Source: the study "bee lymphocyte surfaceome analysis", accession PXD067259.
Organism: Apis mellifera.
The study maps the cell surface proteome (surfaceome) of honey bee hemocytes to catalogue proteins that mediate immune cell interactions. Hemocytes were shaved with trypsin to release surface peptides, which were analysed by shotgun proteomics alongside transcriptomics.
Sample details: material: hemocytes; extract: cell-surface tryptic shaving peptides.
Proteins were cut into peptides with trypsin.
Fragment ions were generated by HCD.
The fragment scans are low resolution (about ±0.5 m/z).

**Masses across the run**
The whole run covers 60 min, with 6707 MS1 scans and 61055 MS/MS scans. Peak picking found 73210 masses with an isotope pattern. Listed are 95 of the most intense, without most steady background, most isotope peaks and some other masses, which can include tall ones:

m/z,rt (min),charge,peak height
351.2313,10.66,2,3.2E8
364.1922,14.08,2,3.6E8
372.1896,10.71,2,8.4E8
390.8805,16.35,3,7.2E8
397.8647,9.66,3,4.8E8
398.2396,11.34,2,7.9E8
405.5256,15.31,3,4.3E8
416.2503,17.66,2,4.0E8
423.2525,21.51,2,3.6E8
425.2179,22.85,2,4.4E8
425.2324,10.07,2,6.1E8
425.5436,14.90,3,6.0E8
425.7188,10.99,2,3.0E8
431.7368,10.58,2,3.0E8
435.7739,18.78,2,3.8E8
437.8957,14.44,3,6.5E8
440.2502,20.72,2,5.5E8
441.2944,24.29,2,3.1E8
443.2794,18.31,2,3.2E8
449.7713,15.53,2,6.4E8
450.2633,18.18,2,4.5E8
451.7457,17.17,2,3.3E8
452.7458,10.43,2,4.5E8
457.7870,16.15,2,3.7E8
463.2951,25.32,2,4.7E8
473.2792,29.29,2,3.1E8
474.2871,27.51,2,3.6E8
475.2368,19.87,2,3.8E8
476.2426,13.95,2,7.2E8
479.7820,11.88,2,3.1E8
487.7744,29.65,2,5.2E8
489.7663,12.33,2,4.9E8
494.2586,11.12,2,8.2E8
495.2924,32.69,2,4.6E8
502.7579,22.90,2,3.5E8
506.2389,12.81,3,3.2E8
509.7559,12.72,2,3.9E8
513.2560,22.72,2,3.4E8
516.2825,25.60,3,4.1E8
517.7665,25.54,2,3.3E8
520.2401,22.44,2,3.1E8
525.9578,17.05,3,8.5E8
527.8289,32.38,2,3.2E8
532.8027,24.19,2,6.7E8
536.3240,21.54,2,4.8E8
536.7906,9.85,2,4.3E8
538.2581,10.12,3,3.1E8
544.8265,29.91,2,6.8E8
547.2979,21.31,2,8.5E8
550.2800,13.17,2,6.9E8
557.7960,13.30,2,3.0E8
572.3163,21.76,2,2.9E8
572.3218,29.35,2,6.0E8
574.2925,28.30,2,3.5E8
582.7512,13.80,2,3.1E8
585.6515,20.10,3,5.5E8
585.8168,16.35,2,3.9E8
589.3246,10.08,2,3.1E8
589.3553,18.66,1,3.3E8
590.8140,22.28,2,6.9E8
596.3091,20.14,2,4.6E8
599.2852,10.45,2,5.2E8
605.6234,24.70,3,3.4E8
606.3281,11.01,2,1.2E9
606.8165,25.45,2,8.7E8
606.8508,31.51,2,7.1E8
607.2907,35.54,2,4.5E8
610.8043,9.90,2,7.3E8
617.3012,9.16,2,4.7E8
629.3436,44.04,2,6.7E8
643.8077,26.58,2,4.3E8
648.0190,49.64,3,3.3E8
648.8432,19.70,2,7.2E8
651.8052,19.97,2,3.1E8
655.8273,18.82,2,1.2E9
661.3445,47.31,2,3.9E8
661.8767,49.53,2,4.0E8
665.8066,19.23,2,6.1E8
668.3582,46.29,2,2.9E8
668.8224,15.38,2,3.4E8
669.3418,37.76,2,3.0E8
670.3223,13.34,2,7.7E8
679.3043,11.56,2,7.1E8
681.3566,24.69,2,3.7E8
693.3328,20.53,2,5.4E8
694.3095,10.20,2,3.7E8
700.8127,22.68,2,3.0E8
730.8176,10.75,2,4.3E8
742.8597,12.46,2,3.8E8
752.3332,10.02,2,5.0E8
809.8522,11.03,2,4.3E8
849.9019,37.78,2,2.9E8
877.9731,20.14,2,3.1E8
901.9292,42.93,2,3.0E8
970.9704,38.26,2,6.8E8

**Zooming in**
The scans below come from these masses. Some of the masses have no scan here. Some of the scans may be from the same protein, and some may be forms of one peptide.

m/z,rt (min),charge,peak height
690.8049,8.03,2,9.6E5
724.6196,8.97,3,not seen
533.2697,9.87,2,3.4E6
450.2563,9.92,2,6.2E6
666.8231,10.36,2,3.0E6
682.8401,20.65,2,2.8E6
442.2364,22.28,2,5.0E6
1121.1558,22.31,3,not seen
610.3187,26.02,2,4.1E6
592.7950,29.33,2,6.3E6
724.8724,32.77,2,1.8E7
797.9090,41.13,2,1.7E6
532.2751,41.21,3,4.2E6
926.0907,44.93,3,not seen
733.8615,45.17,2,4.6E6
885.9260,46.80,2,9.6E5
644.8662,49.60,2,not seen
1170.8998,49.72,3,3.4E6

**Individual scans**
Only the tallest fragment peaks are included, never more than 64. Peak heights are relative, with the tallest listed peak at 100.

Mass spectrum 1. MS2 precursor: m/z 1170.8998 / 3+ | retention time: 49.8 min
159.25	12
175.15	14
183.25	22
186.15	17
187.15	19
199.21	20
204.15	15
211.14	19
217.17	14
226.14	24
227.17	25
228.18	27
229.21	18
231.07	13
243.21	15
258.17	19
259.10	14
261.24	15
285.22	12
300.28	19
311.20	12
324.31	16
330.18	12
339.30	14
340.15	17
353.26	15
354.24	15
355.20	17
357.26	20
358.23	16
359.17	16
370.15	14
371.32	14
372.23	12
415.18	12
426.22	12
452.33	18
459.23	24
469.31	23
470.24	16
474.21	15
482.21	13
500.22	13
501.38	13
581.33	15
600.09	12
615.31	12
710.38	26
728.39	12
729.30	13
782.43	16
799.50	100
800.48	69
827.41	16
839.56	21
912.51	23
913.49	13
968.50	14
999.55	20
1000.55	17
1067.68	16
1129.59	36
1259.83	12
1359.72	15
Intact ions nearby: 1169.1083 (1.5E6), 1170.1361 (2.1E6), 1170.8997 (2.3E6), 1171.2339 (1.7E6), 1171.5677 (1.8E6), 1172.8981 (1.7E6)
Ions assigned:
175.15 y(1) +R
459.23 y(4) +GVQ
913.49 y(8)
1000.55 y(9) +S
1129.59 y(10) +E
1359.72 y(12) +VM
228.18 b(2) +VQ
357.26 b(3) +E
728.39 b(6) +IEE
827.41 b(7) +V
285.22 y(2)-H2O
782.43 y(7)-H2O
211.14 b(2)-NH3
339.30 b(3)-H2O
340.15 b(3)-NH3
452.33 b(4)-H2O
581.33 b(5)-H2O
710.38 b(6)-H2O
1067.68 b(18)-H2O^2
799.50 a(7)
Proposed sequence: VQEIEEVEEEEPILQEEVVMESIPEN[Deamidated]GVQR [tentative]; else VQEIEEVEEEEPILQEEVVMESIPENGVQR selected as M+1 [tentative]
Source protein: Pre-mRNA-processing factor 39 (LOC408850, A0A7M7L979)

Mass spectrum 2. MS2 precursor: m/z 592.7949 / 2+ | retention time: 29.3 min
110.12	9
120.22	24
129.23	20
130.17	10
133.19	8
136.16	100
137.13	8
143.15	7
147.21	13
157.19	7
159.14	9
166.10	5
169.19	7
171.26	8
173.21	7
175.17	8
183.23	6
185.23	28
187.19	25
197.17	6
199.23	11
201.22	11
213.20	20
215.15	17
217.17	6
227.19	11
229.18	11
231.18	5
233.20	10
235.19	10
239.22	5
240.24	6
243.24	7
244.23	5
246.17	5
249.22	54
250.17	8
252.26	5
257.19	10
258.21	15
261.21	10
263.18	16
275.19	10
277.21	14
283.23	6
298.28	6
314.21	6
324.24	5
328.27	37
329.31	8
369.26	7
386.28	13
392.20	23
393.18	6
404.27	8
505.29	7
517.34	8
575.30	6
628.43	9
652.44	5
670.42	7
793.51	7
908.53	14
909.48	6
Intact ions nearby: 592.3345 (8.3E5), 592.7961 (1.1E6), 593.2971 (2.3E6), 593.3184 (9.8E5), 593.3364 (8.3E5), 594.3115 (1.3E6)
Ions assigned:
147.21 y(1) +K
275.19 y(2) +Q
404.27 y(3) +E
517.34 y(4) +I
793.51 y(6) +FE
908.53 y(7) +D
277.21 b(2) +YL
392.20 b(3) +D
257.19 y(2)-H2O
258.21 y(2)-NH3
386.28 y(3)-H2O
249.22 a(2)
120.22 Imm-F
393.18 b(3) iso1
909.48 y(7) iso1
Proposed sequence: YLDFEIEQK [confident]
Source protein: Pre-mRNA-processing factor 39 (LOC408850, A0A7M7L979)

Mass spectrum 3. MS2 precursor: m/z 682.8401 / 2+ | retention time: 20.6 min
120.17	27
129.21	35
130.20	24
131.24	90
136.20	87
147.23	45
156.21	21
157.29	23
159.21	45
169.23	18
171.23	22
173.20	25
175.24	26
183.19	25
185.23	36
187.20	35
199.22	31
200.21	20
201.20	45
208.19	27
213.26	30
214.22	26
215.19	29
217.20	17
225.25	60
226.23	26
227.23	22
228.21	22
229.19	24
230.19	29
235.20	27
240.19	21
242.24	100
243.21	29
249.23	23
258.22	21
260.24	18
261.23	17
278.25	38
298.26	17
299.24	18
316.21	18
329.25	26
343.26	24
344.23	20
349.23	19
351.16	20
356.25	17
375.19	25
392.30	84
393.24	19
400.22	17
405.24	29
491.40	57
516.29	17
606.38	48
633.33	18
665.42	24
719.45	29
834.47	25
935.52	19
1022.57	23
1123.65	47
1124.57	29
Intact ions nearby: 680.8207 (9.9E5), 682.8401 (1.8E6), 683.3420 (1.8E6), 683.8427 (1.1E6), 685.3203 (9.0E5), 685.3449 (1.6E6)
Ions assigned:
147.23 y(1) +K
278.25 y(2) +M
392.30 y(3) +N
491.40 y(4) +V
606.38 y(5) +D
719.45 y(6) +I
834.47 y(7) +D
935.52 y(8) +T
1022.57 y(9) +S
1123.65 y(10) +T
242.24 b(2) +IQ
343.26 b(3) +T
129.21 y(1)-H2O
260.24 y(2)-H2O
225.25 b(2)-NH3
393.24 y(3) iso1
1124.57 y(10) iso1
Proposed sequence: IQTSTDIDVNMK [confident]
Source protein: Single-stranded DNA-binding protein, mitochondrial (LOC727210, A0A7M7MN42)

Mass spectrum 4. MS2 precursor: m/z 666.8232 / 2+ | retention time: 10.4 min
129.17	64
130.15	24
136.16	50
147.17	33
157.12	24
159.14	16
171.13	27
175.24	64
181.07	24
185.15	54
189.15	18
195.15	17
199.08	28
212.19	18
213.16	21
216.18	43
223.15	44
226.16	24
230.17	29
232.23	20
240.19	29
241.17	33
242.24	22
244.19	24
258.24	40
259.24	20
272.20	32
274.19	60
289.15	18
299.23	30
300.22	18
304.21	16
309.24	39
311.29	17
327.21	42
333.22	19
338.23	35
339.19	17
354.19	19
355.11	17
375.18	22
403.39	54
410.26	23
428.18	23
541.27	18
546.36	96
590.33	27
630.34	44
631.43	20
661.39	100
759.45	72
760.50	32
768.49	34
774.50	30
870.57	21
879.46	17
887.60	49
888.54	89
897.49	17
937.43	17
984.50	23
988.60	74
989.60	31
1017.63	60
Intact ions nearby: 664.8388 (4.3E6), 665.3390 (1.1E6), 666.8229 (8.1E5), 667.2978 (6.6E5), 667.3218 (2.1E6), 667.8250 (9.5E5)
Ions assigned:
175.24 y(1) +R
274.19 y(2) +V
403.39 y(3) +E
630.34 y(5) +NI
759.45 y(6) +E
887.60 y(7) +Q
988.60 y(8) +T
157.12 y(1)-H2O
870.57 y(7)-NH3
199.08 b(2)-H2O
327.21 b(3)-H2O
428.18 b(4)-H2O
189.15 a(2)
631.43 y(5) iso1
760.50 y(6) iso1
989.60 y(8) iso1
Proposed sequence: ESQTQENIEVR [confident]
Source protein: DNA helicase (LOC409839, A0A7M7R480)

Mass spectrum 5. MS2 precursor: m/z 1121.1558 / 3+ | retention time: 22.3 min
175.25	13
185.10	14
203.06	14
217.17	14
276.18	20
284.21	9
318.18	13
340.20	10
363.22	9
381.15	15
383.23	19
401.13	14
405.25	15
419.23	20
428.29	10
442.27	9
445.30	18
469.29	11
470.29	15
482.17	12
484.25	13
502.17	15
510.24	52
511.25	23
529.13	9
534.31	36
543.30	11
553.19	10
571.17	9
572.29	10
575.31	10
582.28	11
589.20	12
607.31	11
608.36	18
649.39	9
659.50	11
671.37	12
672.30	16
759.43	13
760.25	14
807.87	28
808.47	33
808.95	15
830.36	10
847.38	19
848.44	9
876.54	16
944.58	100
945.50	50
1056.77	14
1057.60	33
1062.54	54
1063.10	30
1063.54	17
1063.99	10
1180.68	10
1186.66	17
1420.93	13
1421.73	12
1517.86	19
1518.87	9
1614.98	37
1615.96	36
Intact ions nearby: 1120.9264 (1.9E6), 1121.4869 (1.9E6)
Ions assigned:
175.25 y(1) +R
276.18 y(2) +T
405.25 y(3) +E
534.31 y(4) +E
649.39 y(5) +D
847.38 y(7) +PT
944.58 y(8) +P
1057.60 y(9) +L
1186.66 y(10) +E
1420.93 y(12) +PH
1517.86 y(13) +P
759.43 y(13)^2
1614.98 y(14) +P
1062.54 y(19)^2
203.06 b(2) +SD
318.18 b(3) +D
419.23 b(4) +T
607.31 b(6) +TS
830.36 y(7)-NH3
185.10 b(2)-H2O
401.13 b(4)-H2O
502.17 b(5)-H2O
589.20 b(6)-H2O
945.50 y(8) iso1
1518.87 y(13) iso1
1615.96 y(14) iso1
Proposed sequence: SDDTTSTSAADDAPPGEEPPPHELPPTDEETR [confident]
Source protein: Pre-mRNA-processing factor 39 (LOC408850, A0A7M7L979)

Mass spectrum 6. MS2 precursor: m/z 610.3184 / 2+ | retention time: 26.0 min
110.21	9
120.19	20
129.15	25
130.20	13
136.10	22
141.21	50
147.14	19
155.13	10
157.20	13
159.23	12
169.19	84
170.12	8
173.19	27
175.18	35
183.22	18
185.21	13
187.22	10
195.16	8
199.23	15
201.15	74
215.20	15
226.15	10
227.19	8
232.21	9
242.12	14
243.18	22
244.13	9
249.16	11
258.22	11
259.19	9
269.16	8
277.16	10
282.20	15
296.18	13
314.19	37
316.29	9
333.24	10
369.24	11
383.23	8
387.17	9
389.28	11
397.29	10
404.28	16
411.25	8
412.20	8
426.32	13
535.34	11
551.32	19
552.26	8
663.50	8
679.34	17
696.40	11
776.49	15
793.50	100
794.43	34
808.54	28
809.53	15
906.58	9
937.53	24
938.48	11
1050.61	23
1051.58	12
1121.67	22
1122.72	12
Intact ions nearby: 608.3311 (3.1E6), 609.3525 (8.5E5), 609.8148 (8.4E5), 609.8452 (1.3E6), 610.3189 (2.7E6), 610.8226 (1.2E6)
Ions assigned:
175.18 y(1) +R
696.40 y(6)
793.50 y(7) +P
397.29 y(7)^2
906.58 y(8) +I
201.15 b(2) +EA
314.19 b(3) +L
157.20 y(1)-H2O
535.34 y(4)-NH3
679.34 y(6)-NH3
776.49 y(7)-NH3
183.22 b(2)-H2O
296.18 b(3)-H2O
173.19 a(2)
136.10 Imm-Y
794.43 y(7) iso1
Proposed sequence: EALIPGSVYDR [confident]
Source protein: DNA helicase (LOC409839, A0A7M7R480)

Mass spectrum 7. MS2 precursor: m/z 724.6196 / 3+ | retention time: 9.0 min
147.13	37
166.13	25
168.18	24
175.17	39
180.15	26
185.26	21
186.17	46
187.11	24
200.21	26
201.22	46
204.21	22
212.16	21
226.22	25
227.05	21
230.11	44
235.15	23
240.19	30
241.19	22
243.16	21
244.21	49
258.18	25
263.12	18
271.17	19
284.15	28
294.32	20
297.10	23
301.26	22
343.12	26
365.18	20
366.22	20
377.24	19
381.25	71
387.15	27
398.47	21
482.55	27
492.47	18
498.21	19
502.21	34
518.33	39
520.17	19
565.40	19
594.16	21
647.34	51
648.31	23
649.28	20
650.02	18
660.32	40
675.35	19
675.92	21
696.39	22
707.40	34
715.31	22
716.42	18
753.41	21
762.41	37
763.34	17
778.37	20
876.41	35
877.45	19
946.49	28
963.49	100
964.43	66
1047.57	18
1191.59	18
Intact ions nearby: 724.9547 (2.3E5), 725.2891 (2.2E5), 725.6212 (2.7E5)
Ions assigned:
175.17 y(1) +R
518.33 y(4) +TNQ
647.34 y(5) +E
762.41 y(6) +D
876.41 y(7) +N
963.49 y(8) +S
1191.59 y(10) +DI
660.32 y(11)^2 +Q
753.41 y(13)^2 +EG
258.18 b(2) +EQ
520.17 b(4) +M[Oxidation]D
240.19 b(2)-H2O
387.15 b(3)-H2O
502.21 b(4)-H2O
778.37 b(6)-H2O
230.11 a(2)
377.24 a(3)
648.31 y(5) iso1
877.45 y(7) iso1
964.43 y(8) iso1
Proposed sequence: EQM[Oxidation]DM[Oxidation]EGQDISNDETNQR [confident]
Source protein: Pre-mRNA-processing factor 39 (LOC408850, A0A7M7L979)

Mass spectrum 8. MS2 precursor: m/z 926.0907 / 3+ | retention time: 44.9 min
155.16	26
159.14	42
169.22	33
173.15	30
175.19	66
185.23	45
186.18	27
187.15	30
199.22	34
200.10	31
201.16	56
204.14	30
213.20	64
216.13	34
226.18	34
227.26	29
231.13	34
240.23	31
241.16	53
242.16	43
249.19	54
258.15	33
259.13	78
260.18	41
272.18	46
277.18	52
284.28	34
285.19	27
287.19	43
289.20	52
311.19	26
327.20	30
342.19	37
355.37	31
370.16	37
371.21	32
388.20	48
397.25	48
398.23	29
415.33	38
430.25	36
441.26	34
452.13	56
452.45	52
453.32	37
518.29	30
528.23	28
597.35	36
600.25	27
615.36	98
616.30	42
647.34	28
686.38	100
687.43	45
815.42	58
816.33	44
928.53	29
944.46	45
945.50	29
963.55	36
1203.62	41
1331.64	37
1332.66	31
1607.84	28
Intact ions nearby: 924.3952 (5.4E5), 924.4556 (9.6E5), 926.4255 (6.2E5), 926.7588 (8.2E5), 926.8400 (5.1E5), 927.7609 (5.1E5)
Ions assigned:
175.19 y(1) +R
289.20 y(2) +N
452.13 y(3) +Y
686.38 y(5) +AY
815.42 y(6) +E
944.46 y(7) +E
1331.64 y(10) +EEE
1607.84 y(12) +FE
201.16 b(2) +IS
258.15 b(3) +G
528.23 b(6) +AAQ
928.53 b(10)
240.23 b(3)-H2O
311.19 b(4)-H2O
173.15 a(2)
597.35 y(4)-H2O or b(7)-H2O
615.36 y(4) or b(7)
687.43 y(5) iso1
945.50 y(7) iso1
1332.66 y(10) iso1
Proposed sequence: ISGAAQSLAELQFEEEEEEAYYNR [confident]
Source protein: DNA helicase (LOC409839, A0A7M7R480)

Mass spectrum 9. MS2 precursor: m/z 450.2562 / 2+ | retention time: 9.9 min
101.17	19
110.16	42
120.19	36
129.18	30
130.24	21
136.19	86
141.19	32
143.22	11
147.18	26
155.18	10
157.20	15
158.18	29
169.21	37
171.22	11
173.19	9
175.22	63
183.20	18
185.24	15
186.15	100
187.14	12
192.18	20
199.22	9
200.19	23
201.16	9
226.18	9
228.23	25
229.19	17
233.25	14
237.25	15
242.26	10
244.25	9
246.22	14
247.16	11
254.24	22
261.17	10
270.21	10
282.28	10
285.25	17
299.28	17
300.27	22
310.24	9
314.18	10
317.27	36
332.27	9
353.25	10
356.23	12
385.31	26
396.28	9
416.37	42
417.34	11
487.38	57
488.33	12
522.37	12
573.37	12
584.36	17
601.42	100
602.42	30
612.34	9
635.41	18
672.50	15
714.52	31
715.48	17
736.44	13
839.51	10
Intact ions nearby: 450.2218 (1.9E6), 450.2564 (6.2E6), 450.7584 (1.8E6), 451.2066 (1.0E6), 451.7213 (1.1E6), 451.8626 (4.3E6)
Ions assigned:
175.22 y(1) +R
246.22 y(2) +A
317.27 y(3) +A
416.37 y(4) +V
487.38 y(5) +A
244.25 y(5)^2
601.42 y(6) +N
714.52 y(7) +I
186.15 b(2) +AN
299.28 b(3) +I
157.20 y(1)-H2O
228.23 y(2)-H2O
300.27 y(3)-NH3
584.36 y(6)-NH3
169.21 b(2)-NH3
282.28 b(3)-NH3
396.28 b(4)-NH3
158.18 a(2) or y(1)-NH3
417.34 y(4) iso1
488.33 y(5) iso1
602.42 y(6) iso1
715.48 y(7) iso1
Proposed sequence: ANINAVAAR [confident]
Source protein: Pre-mRNA-processing factor 39 (LOC408850, A0A7M7L979)

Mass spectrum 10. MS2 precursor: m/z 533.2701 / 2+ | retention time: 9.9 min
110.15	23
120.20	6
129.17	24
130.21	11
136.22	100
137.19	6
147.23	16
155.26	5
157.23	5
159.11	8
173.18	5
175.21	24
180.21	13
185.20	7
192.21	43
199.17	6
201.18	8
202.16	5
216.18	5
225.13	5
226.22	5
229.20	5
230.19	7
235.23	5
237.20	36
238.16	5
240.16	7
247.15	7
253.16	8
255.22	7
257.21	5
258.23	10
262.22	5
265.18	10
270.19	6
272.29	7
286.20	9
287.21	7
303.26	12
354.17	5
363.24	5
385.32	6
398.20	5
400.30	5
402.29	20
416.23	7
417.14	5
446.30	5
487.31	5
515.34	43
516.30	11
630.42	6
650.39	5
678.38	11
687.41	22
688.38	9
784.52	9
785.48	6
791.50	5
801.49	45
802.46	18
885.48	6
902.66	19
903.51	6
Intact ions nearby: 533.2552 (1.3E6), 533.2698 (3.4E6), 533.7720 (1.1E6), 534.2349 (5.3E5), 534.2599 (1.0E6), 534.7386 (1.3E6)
Ions assigned:
175.21 y(1) +R
303.26 y(2) +Q
402.29 y(3) +V
515.34 y(4) +I
258.23 y(4)^2
630.42 y(5) +D
687.41 y(6) +G
801.49 y(7) +N
902.66 y(8) +T
265.18 b(2) +YT
157.23 y(1)-H2O
286.20 y(2)-NH3
385.32 y(3)-NH3
784.52 y(7)-NH3
885.48 y(8)-NH3
247.15 b(2)-H2O
237.20 a(2)
516.30 y(4) iso1
688.38 y(6) iso1
785.48 y(7)-NH3 iso1
802.46 y(7) iso1
903.51 y(8) iso1
Proposed sequence: YTNGDIVQR [confident]
Source protein: Single-stranded DNA-binding protein, mitochondrial (LOC727210, A0A7M7MN42)

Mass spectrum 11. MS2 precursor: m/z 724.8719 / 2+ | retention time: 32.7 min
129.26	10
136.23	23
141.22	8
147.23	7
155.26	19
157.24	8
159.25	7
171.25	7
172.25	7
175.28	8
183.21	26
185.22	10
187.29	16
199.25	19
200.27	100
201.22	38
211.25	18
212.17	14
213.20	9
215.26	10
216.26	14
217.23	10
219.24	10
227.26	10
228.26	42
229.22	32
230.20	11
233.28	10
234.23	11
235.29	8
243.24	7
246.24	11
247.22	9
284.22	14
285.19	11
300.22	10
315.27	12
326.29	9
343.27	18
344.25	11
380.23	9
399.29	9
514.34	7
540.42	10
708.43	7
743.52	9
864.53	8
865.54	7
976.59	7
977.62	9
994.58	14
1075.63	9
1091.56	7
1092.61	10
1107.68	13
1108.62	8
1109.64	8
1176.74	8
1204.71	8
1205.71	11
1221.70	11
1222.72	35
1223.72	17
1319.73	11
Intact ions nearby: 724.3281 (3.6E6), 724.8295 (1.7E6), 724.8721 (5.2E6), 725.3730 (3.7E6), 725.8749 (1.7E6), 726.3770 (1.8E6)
Ions assigned: no ion series assigned
Proposed sequence: unknown

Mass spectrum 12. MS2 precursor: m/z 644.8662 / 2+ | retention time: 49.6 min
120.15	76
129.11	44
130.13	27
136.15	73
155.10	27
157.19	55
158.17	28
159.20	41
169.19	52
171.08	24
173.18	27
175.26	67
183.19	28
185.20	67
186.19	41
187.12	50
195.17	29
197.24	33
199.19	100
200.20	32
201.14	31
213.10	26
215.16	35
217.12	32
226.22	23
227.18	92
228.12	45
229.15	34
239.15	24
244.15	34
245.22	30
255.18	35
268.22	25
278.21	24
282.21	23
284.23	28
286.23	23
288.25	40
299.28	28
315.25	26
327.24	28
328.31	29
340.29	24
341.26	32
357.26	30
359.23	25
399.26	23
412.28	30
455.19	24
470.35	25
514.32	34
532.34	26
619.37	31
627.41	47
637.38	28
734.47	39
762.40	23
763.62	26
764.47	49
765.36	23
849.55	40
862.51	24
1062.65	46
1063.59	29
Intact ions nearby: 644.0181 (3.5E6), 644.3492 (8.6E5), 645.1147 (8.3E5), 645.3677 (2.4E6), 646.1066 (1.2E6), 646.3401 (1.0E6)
Ions assigned:
175.26 y(1) +R
288.25 y(2) +L
359.23 y(3) +A
619.37 y(5) +FL
734.47 y(6) +D
849.55 y(7) +D
1062.65 y(9) +NV
227.18 b(2) +IL
341.26 b(3) +N
157.19 y(1)-H2O
199.19 a(2)
412.28 a(4)
120.15 Imm-F
1063.59 y(9) iso1
Proposed sequence: ILNVDDFLALR [confident]
Source protein: Pre-mRNA-processing factor 39 (LOC408850, A0A7M7L979)

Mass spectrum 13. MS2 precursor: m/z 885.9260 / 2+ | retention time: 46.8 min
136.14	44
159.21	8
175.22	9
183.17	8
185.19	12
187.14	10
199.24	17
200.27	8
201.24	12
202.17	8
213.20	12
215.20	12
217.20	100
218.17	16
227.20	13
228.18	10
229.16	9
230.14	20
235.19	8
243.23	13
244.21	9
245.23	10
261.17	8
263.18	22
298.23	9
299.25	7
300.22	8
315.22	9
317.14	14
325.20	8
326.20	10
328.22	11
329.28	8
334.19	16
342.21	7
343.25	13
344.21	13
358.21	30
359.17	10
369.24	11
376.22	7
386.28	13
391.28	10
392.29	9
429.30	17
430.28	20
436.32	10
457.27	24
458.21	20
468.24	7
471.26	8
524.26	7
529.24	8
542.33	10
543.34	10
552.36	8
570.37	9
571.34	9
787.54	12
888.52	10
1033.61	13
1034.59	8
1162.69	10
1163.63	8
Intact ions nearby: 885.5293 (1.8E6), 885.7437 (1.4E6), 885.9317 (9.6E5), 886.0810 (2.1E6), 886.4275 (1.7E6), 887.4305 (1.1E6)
Ions assigned:
175.22 y(1) +R
386.28 y(3) +PN
787.54 y(7)
1033.61 y(9) +FV
1162.69 y(10) +E
263.18 b(2) +FD
334.19 b(3) +A
136.14 y(2)-H2O^2
369.24 y(3)-NH3
245.23 b(2)-H2O
235.19 a(2)
1034.59 y(9) iso1
1163.63 y(10) iso1
Proposed sequence: FDAFQEFVSSNLPNR [fairly confident]
Source protein: Pre-mRNA-processing factor 39 (LOC408850, A0A7M7L979)

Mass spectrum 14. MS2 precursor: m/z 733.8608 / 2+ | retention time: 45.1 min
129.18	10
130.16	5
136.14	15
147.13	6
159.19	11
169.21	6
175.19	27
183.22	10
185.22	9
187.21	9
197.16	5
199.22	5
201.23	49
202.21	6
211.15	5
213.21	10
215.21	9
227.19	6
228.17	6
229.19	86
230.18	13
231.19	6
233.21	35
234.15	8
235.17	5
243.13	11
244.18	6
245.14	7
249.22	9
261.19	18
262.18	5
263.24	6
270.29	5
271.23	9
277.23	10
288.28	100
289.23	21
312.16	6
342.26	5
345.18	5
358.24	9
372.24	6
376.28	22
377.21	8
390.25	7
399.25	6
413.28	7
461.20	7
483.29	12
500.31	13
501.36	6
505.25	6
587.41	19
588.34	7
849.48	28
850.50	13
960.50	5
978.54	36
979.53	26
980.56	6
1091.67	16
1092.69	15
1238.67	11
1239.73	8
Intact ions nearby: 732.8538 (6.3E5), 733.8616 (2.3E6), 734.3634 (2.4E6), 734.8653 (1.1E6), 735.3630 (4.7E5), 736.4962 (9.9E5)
Ions assigned:
175.19 y(1) +R
288.28 y(2) +I
500.31 y(4) +PD
587.41 y(5) +S
849.48 y(7) +DF
978.54 y(8) +E
1091.67 y(9) +L
1238.67 y(10) +F
229.19 b(2) +VE
376.28 b(3) +F
270.29 y(2)-H2O
271.23 y(2)-NH3
483.29 y(4)-NH3
960.50 y(8)-H2O
211.15 b(2)-H2O
358.24 b(3)-H2O
201.23 a(2)
377.21 b(3) iso1
501.36 y(4) iso1
588.34 y(5) iso1
850.50 y(7) iso1
979.53 y(8) iso1
1239.73 y(10) iso1
Proposed sequence: VEFLEDFSPDIR [confident]
Source protein: Pre-mRNA-processing factor 39 (LOC408850, A0A7M7L979)

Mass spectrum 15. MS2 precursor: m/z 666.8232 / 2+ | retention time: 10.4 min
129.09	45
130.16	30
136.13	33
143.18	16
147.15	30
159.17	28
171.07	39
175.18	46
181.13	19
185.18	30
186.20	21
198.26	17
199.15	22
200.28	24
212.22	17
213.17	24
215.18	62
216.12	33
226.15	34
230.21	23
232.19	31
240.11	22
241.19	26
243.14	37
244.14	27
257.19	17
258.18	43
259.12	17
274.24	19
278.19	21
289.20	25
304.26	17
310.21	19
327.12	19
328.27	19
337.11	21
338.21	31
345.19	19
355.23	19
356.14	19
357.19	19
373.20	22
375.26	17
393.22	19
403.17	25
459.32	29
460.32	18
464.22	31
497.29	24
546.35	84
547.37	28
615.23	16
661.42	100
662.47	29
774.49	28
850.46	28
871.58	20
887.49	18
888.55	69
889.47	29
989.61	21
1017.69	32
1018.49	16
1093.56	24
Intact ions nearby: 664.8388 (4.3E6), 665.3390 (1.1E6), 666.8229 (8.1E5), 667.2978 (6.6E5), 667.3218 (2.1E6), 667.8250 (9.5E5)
Same precursor as scan 4 and at about the same time. Recurring here: that scan's y(1), y(2), y(3) and y(7).
Ions assigned:
175.18 y(1) +R
274.24 y(2) +V
403.17 y(3) +E
887.49 y(7)
345.19 b(3) +ESQ
257.19 y(2)-NH3
199.15 b(2)-H2O
327.12 b(3)-H2O
328.27 b(3)-NH3
Proposed sequence: ESQTQENIEVR [fairly confident]
Source protein: DNA helicase (LOC409839, A0A7M7R480)

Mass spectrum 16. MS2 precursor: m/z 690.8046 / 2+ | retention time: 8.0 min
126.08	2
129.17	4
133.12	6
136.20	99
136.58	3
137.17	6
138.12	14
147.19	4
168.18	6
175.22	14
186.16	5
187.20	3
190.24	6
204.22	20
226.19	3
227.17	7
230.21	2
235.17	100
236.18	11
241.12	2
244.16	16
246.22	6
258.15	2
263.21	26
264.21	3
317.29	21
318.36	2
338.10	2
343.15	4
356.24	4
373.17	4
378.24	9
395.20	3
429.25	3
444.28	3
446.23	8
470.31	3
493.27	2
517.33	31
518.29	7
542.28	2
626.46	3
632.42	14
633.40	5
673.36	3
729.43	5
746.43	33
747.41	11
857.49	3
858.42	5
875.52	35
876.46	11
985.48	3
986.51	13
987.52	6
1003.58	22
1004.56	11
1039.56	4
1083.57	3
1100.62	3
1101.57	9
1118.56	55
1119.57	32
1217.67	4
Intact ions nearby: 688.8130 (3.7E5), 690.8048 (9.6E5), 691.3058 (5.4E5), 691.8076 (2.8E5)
Ions assigned:
175.22 y(1) +R
246.22 y(2) +A
317.29 y(3) +A
446.23 y(4) +E
517.33 y(5) +A
632.42 y(6) +D
746.43 y(7) +N
875.52 y(8) +E
1003.58 y(9) +Q
1118.56 y(10) +D
1217.67 y(11) +V
263.21 b(2) +YV
378.24 b(3) +D
729.43 y(7)-NH3
857.49 y(8)-H2O
858.42 y(8)-NH3
985.48 y(9)-H2O
986.51 y(9)-NH3
1100.62 y(10)-H2O
1101.57 y(10)-NH3
235.17 a(2)
518.29 y(5) iso1
633.40 y(6) iso1
747.41 y(7) iso1
876.46 y(8) iso1
987.52 y(9)-NH3 iso1
1004.56 y(9) iso1
1119.57 y(10) iso1
Proposed sequence: YVDQENDAEAAR [confident]
Source protein: Pre-mRNA-processing factor 39 (LOC408850, A0A7M7L979)

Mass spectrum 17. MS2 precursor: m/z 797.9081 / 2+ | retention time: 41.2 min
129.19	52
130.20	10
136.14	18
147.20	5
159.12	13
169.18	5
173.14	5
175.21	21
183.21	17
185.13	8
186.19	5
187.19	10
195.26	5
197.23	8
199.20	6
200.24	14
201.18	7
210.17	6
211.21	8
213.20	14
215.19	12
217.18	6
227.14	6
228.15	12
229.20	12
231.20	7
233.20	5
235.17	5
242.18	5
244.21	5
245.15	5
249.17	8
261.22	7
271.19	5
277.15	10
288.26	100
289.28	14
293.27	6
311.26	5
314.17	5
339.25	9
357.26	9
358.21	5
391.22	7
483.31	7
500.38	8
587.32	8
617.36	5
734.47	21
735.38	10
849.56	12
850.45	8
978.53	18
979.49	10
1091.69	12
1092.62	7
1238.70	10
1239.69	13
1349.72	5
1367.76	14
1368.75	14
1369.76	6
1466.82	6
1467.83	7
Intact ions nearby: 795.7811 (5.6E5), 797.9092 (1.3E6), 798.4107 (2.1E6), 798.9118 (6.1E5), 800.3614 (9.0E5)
Against scan 14, this peptide measures about 128.09 Da heavier. Recurring here: that scan's y(1), y(2), y(4), y(5), y(7), y(8), y(9) and y(10). Shifted by that mass: scan 14's b(2) to 357.26 (b(3) here).
Ions assigned:
175.21 y(1) +R
288.26 y(2) +I
500.38 y(4) +PD
587.32 y(5) +S
734.47 y(6) +F
849.56 y(7) +D
978.53 y(8) +E
1091.69 y(9) +L
1238.70 y(10) +F
1367.76 y(11) +E
1466.82 y(12) +V
228.15 b(2) +KV
357.26 b(3) +E
617.36 b(5) +FL
271.19 y(2)-NH3
483.31 y(4)-NH3
1349.72 y(11)-H2O
210.17 b(2)-H2O
211.21 b(2)-NH3
339.25 b(3)-H2O
200.24 a(2)
735.38 y(6) iso1
850.45 y(7) iso1
979.49 y(8) iso1
1092.62 y(9) iso1
1368.75 y(11) iso1
1467.83 y(12) iso1
Proposed sequence: KVEFLEDFSPDIR [confident]
Source protein: Pre-mRNA-processing factor 39 (LOC408850, A0A7M7L979)

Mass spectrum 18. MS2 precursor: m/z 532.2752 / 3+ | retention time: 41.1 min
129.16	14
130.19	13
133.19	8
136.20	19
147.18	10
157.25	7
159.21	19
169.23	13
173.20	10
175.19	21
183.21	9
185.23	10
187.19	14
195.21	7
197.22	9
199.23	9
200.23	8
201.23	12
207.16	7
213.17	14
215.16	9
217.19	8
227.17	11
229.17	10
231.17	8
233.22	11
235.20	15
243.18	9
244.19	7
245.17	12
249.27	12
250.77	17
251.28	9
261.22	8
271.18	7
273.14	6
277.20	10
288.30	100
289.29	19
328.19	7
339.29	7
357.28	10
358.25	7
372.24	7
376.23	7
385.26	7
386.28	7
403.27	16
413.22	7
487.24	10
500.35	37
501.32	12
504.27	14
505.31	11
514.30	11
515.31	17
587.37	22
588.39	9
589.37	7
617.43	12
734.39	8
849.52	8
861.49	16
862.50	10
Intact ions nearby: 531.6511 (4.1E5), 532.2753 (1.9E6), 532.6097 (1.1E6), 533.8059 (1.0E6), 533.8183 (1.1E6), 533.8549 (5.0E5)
Same neutral mass as scan 17, at another charge and at about the same time. Shared peaks include scan 17's b(3), b(5), y(1), y(2), y(4), y(5) and y(7).
Ions assigned:
175.19 y(1) +R
288.30 y(2) +I
403.27 y(3) +D
500.35 y(4) +P
250.77 y(4)^2
587.37 y(5) +S
849.52 y(7) +DF
357.28 b(3) +KVE
504.27 b(4) +F
617.43 b(5) +L
861.49 b(7) +ED
157.25 y(1)-H2O
271.18 y(2)-NH3
385.26 y(3)-H2O
339.29 b(3)-H2O
501.32 y(4) iso1
588.39 y(5) iso1
862.50 b(7) iso1
Proposed sequence: KVEFLEDFSPDIR [confident]
Source protein: Pre-mRNA-processing factor 39 (LOC408850, A0A7M7L979)

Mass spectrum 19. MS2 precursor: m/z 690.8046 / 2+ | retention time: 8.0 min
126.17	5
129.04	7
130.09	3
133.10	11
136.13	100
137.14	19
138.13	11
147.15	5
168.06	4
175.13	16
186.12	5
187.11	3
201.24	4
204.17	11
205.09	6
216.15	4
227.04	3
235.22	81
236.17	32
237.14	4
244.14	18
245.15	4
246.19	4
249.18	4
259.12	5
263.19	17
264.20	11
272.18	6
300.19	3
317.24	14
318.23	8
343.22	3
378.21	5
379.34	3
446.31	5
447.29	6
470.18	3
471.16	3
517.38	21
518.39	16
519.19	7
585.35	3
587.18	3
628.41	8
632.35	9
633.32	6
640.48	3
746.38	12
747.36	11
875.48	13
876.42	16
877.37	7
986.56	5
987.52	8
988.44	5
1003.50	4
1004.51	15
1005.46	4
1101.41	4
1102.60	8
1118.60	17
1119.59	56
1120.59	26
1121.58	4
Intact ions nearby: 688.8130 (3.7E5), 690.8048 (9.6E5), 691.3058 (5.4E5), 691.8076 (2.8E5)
Same precursor as scan 16 and at about the same time. The peaks in common include that scan's y(3), y(4), y(5), y(6), y(7), y(8), y(9) and y(10).
Ions assigned:
175.13 y(1) +R
246.19 y(2) +A
317.24 y(3) +A
446.31 y(4) +E
517.38 y(5) +A
632.35 y(6) +D
746.38 y(7) +N
875.48 y(8) +E
1003.50 y(9) +Q
1118.60 y(10) +D
263.19 b(2) +YV
378.21 b(3) +D
300.19 y(3)-NH3
986.56 y(9)-NH3
1101.41 y(10)-NH3
235.22 a(2)
Proposed sequence: YVDQENDAEAAR [confident]
Source protein: Pre-mRNA-processing factor 39 (LOC408850, A0A7M7L979)

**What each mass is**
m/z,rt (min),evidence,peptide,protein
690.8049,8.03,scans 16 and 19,YVDQENDAEAAR,Pre-mRNA-processing factor 39 (A0A7M7L979)
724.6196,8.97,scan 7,EQM[Oxidation]DM[Oxidation]EGQDISNDETNQR,Pre-mRNA-processing factor 39 (A0A7M7L979)
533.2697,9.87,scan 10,YTNGDIVQR,"Single-stranded DNA-binding protein, mitochondrial (A0A7M7MN42)"
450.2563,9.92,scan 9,ANINAVAAR,Pre-mRNA-processing factor 39 (A0A7M7L979)
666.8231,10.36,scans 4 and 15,ESQTQENIEVR,DNA helicase (A0A7M7R480)
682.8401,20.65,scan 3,IQTSTDIDVNMK,"Single-stranded DNA-binding protein, mitochondrial (A0A7M7MN42)"
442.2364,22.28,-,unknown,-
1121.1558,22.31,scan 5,SDDTTSTSAADDAPPGEEPPPHELPPTDEETR,Pre-mRNA-processing factor 39 (A0A7M7L979)
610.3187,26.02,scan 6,EALIPGSVYDR,DNA helicase (A0A7M7R480)
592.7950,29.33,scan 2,YLDFEIEQK,Pre-mRNA-processing factor 39 (A0A7M7L979)
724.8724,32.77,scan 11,unknown,-
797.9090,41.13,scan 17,KVEFLEDFSPDIR,Pre-mRNA-processing factor 39 (A0A7M7L979)
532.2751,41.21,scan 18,KVEFLEDFSPDIR,Pre-mRNA-processing factor 39 (A0A7M7L979)
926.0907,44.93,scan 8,ISGAAQSLAELQFEEEEEEAYYNR,DNA helicase (A0A7M7R480)
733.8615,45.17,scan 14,VEFLEDFSPDIR,Pre-mRNA-processing factor 39 (A0A7M7L979)
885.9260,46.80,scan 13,FDAFQEFVSSNLPNR,Pre-mRNA-processing factor 39 (A0A7M7L979)
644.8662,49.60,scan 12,ILNVDDFLALR,Pre-mRNA-processing factor 39 (A0A7M7L979)
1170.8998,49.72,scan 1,VQEIEEVEEEEPILQEEVVMESIPEN[Deamidated]GVQR (uncertain),Pre-mRNA-processing factor 39 (A0A7M7L979)

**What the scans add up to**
- Scans 1, 2, 5, 7, 9, 12, 13, 14, 16, 17, 18 and 19: 10 peptides of Pre-mRNA-processing factor 39 (LOC408850, A0A7M7L979). These scans cover residues 51-80, 163-180, 431-442, 567-592, 601-632, 648-656, 684-692 and 901-913 of its 1040 residues.
- Scans 3 and 10: 2 peptides of Single-stranded DNA-binding protein, mitochondrial (LOC727210, A0A7M7MN42). These scans cover residues 19-30 and 71-79 of its 142 residues.
- Scans 4, 6, 8 and 15: 3 peptides of DNA helicase (LOC409839, A0A7M7R480). These scans cover residues 77-100, 306-316 and 923-933 of its 1119 residues.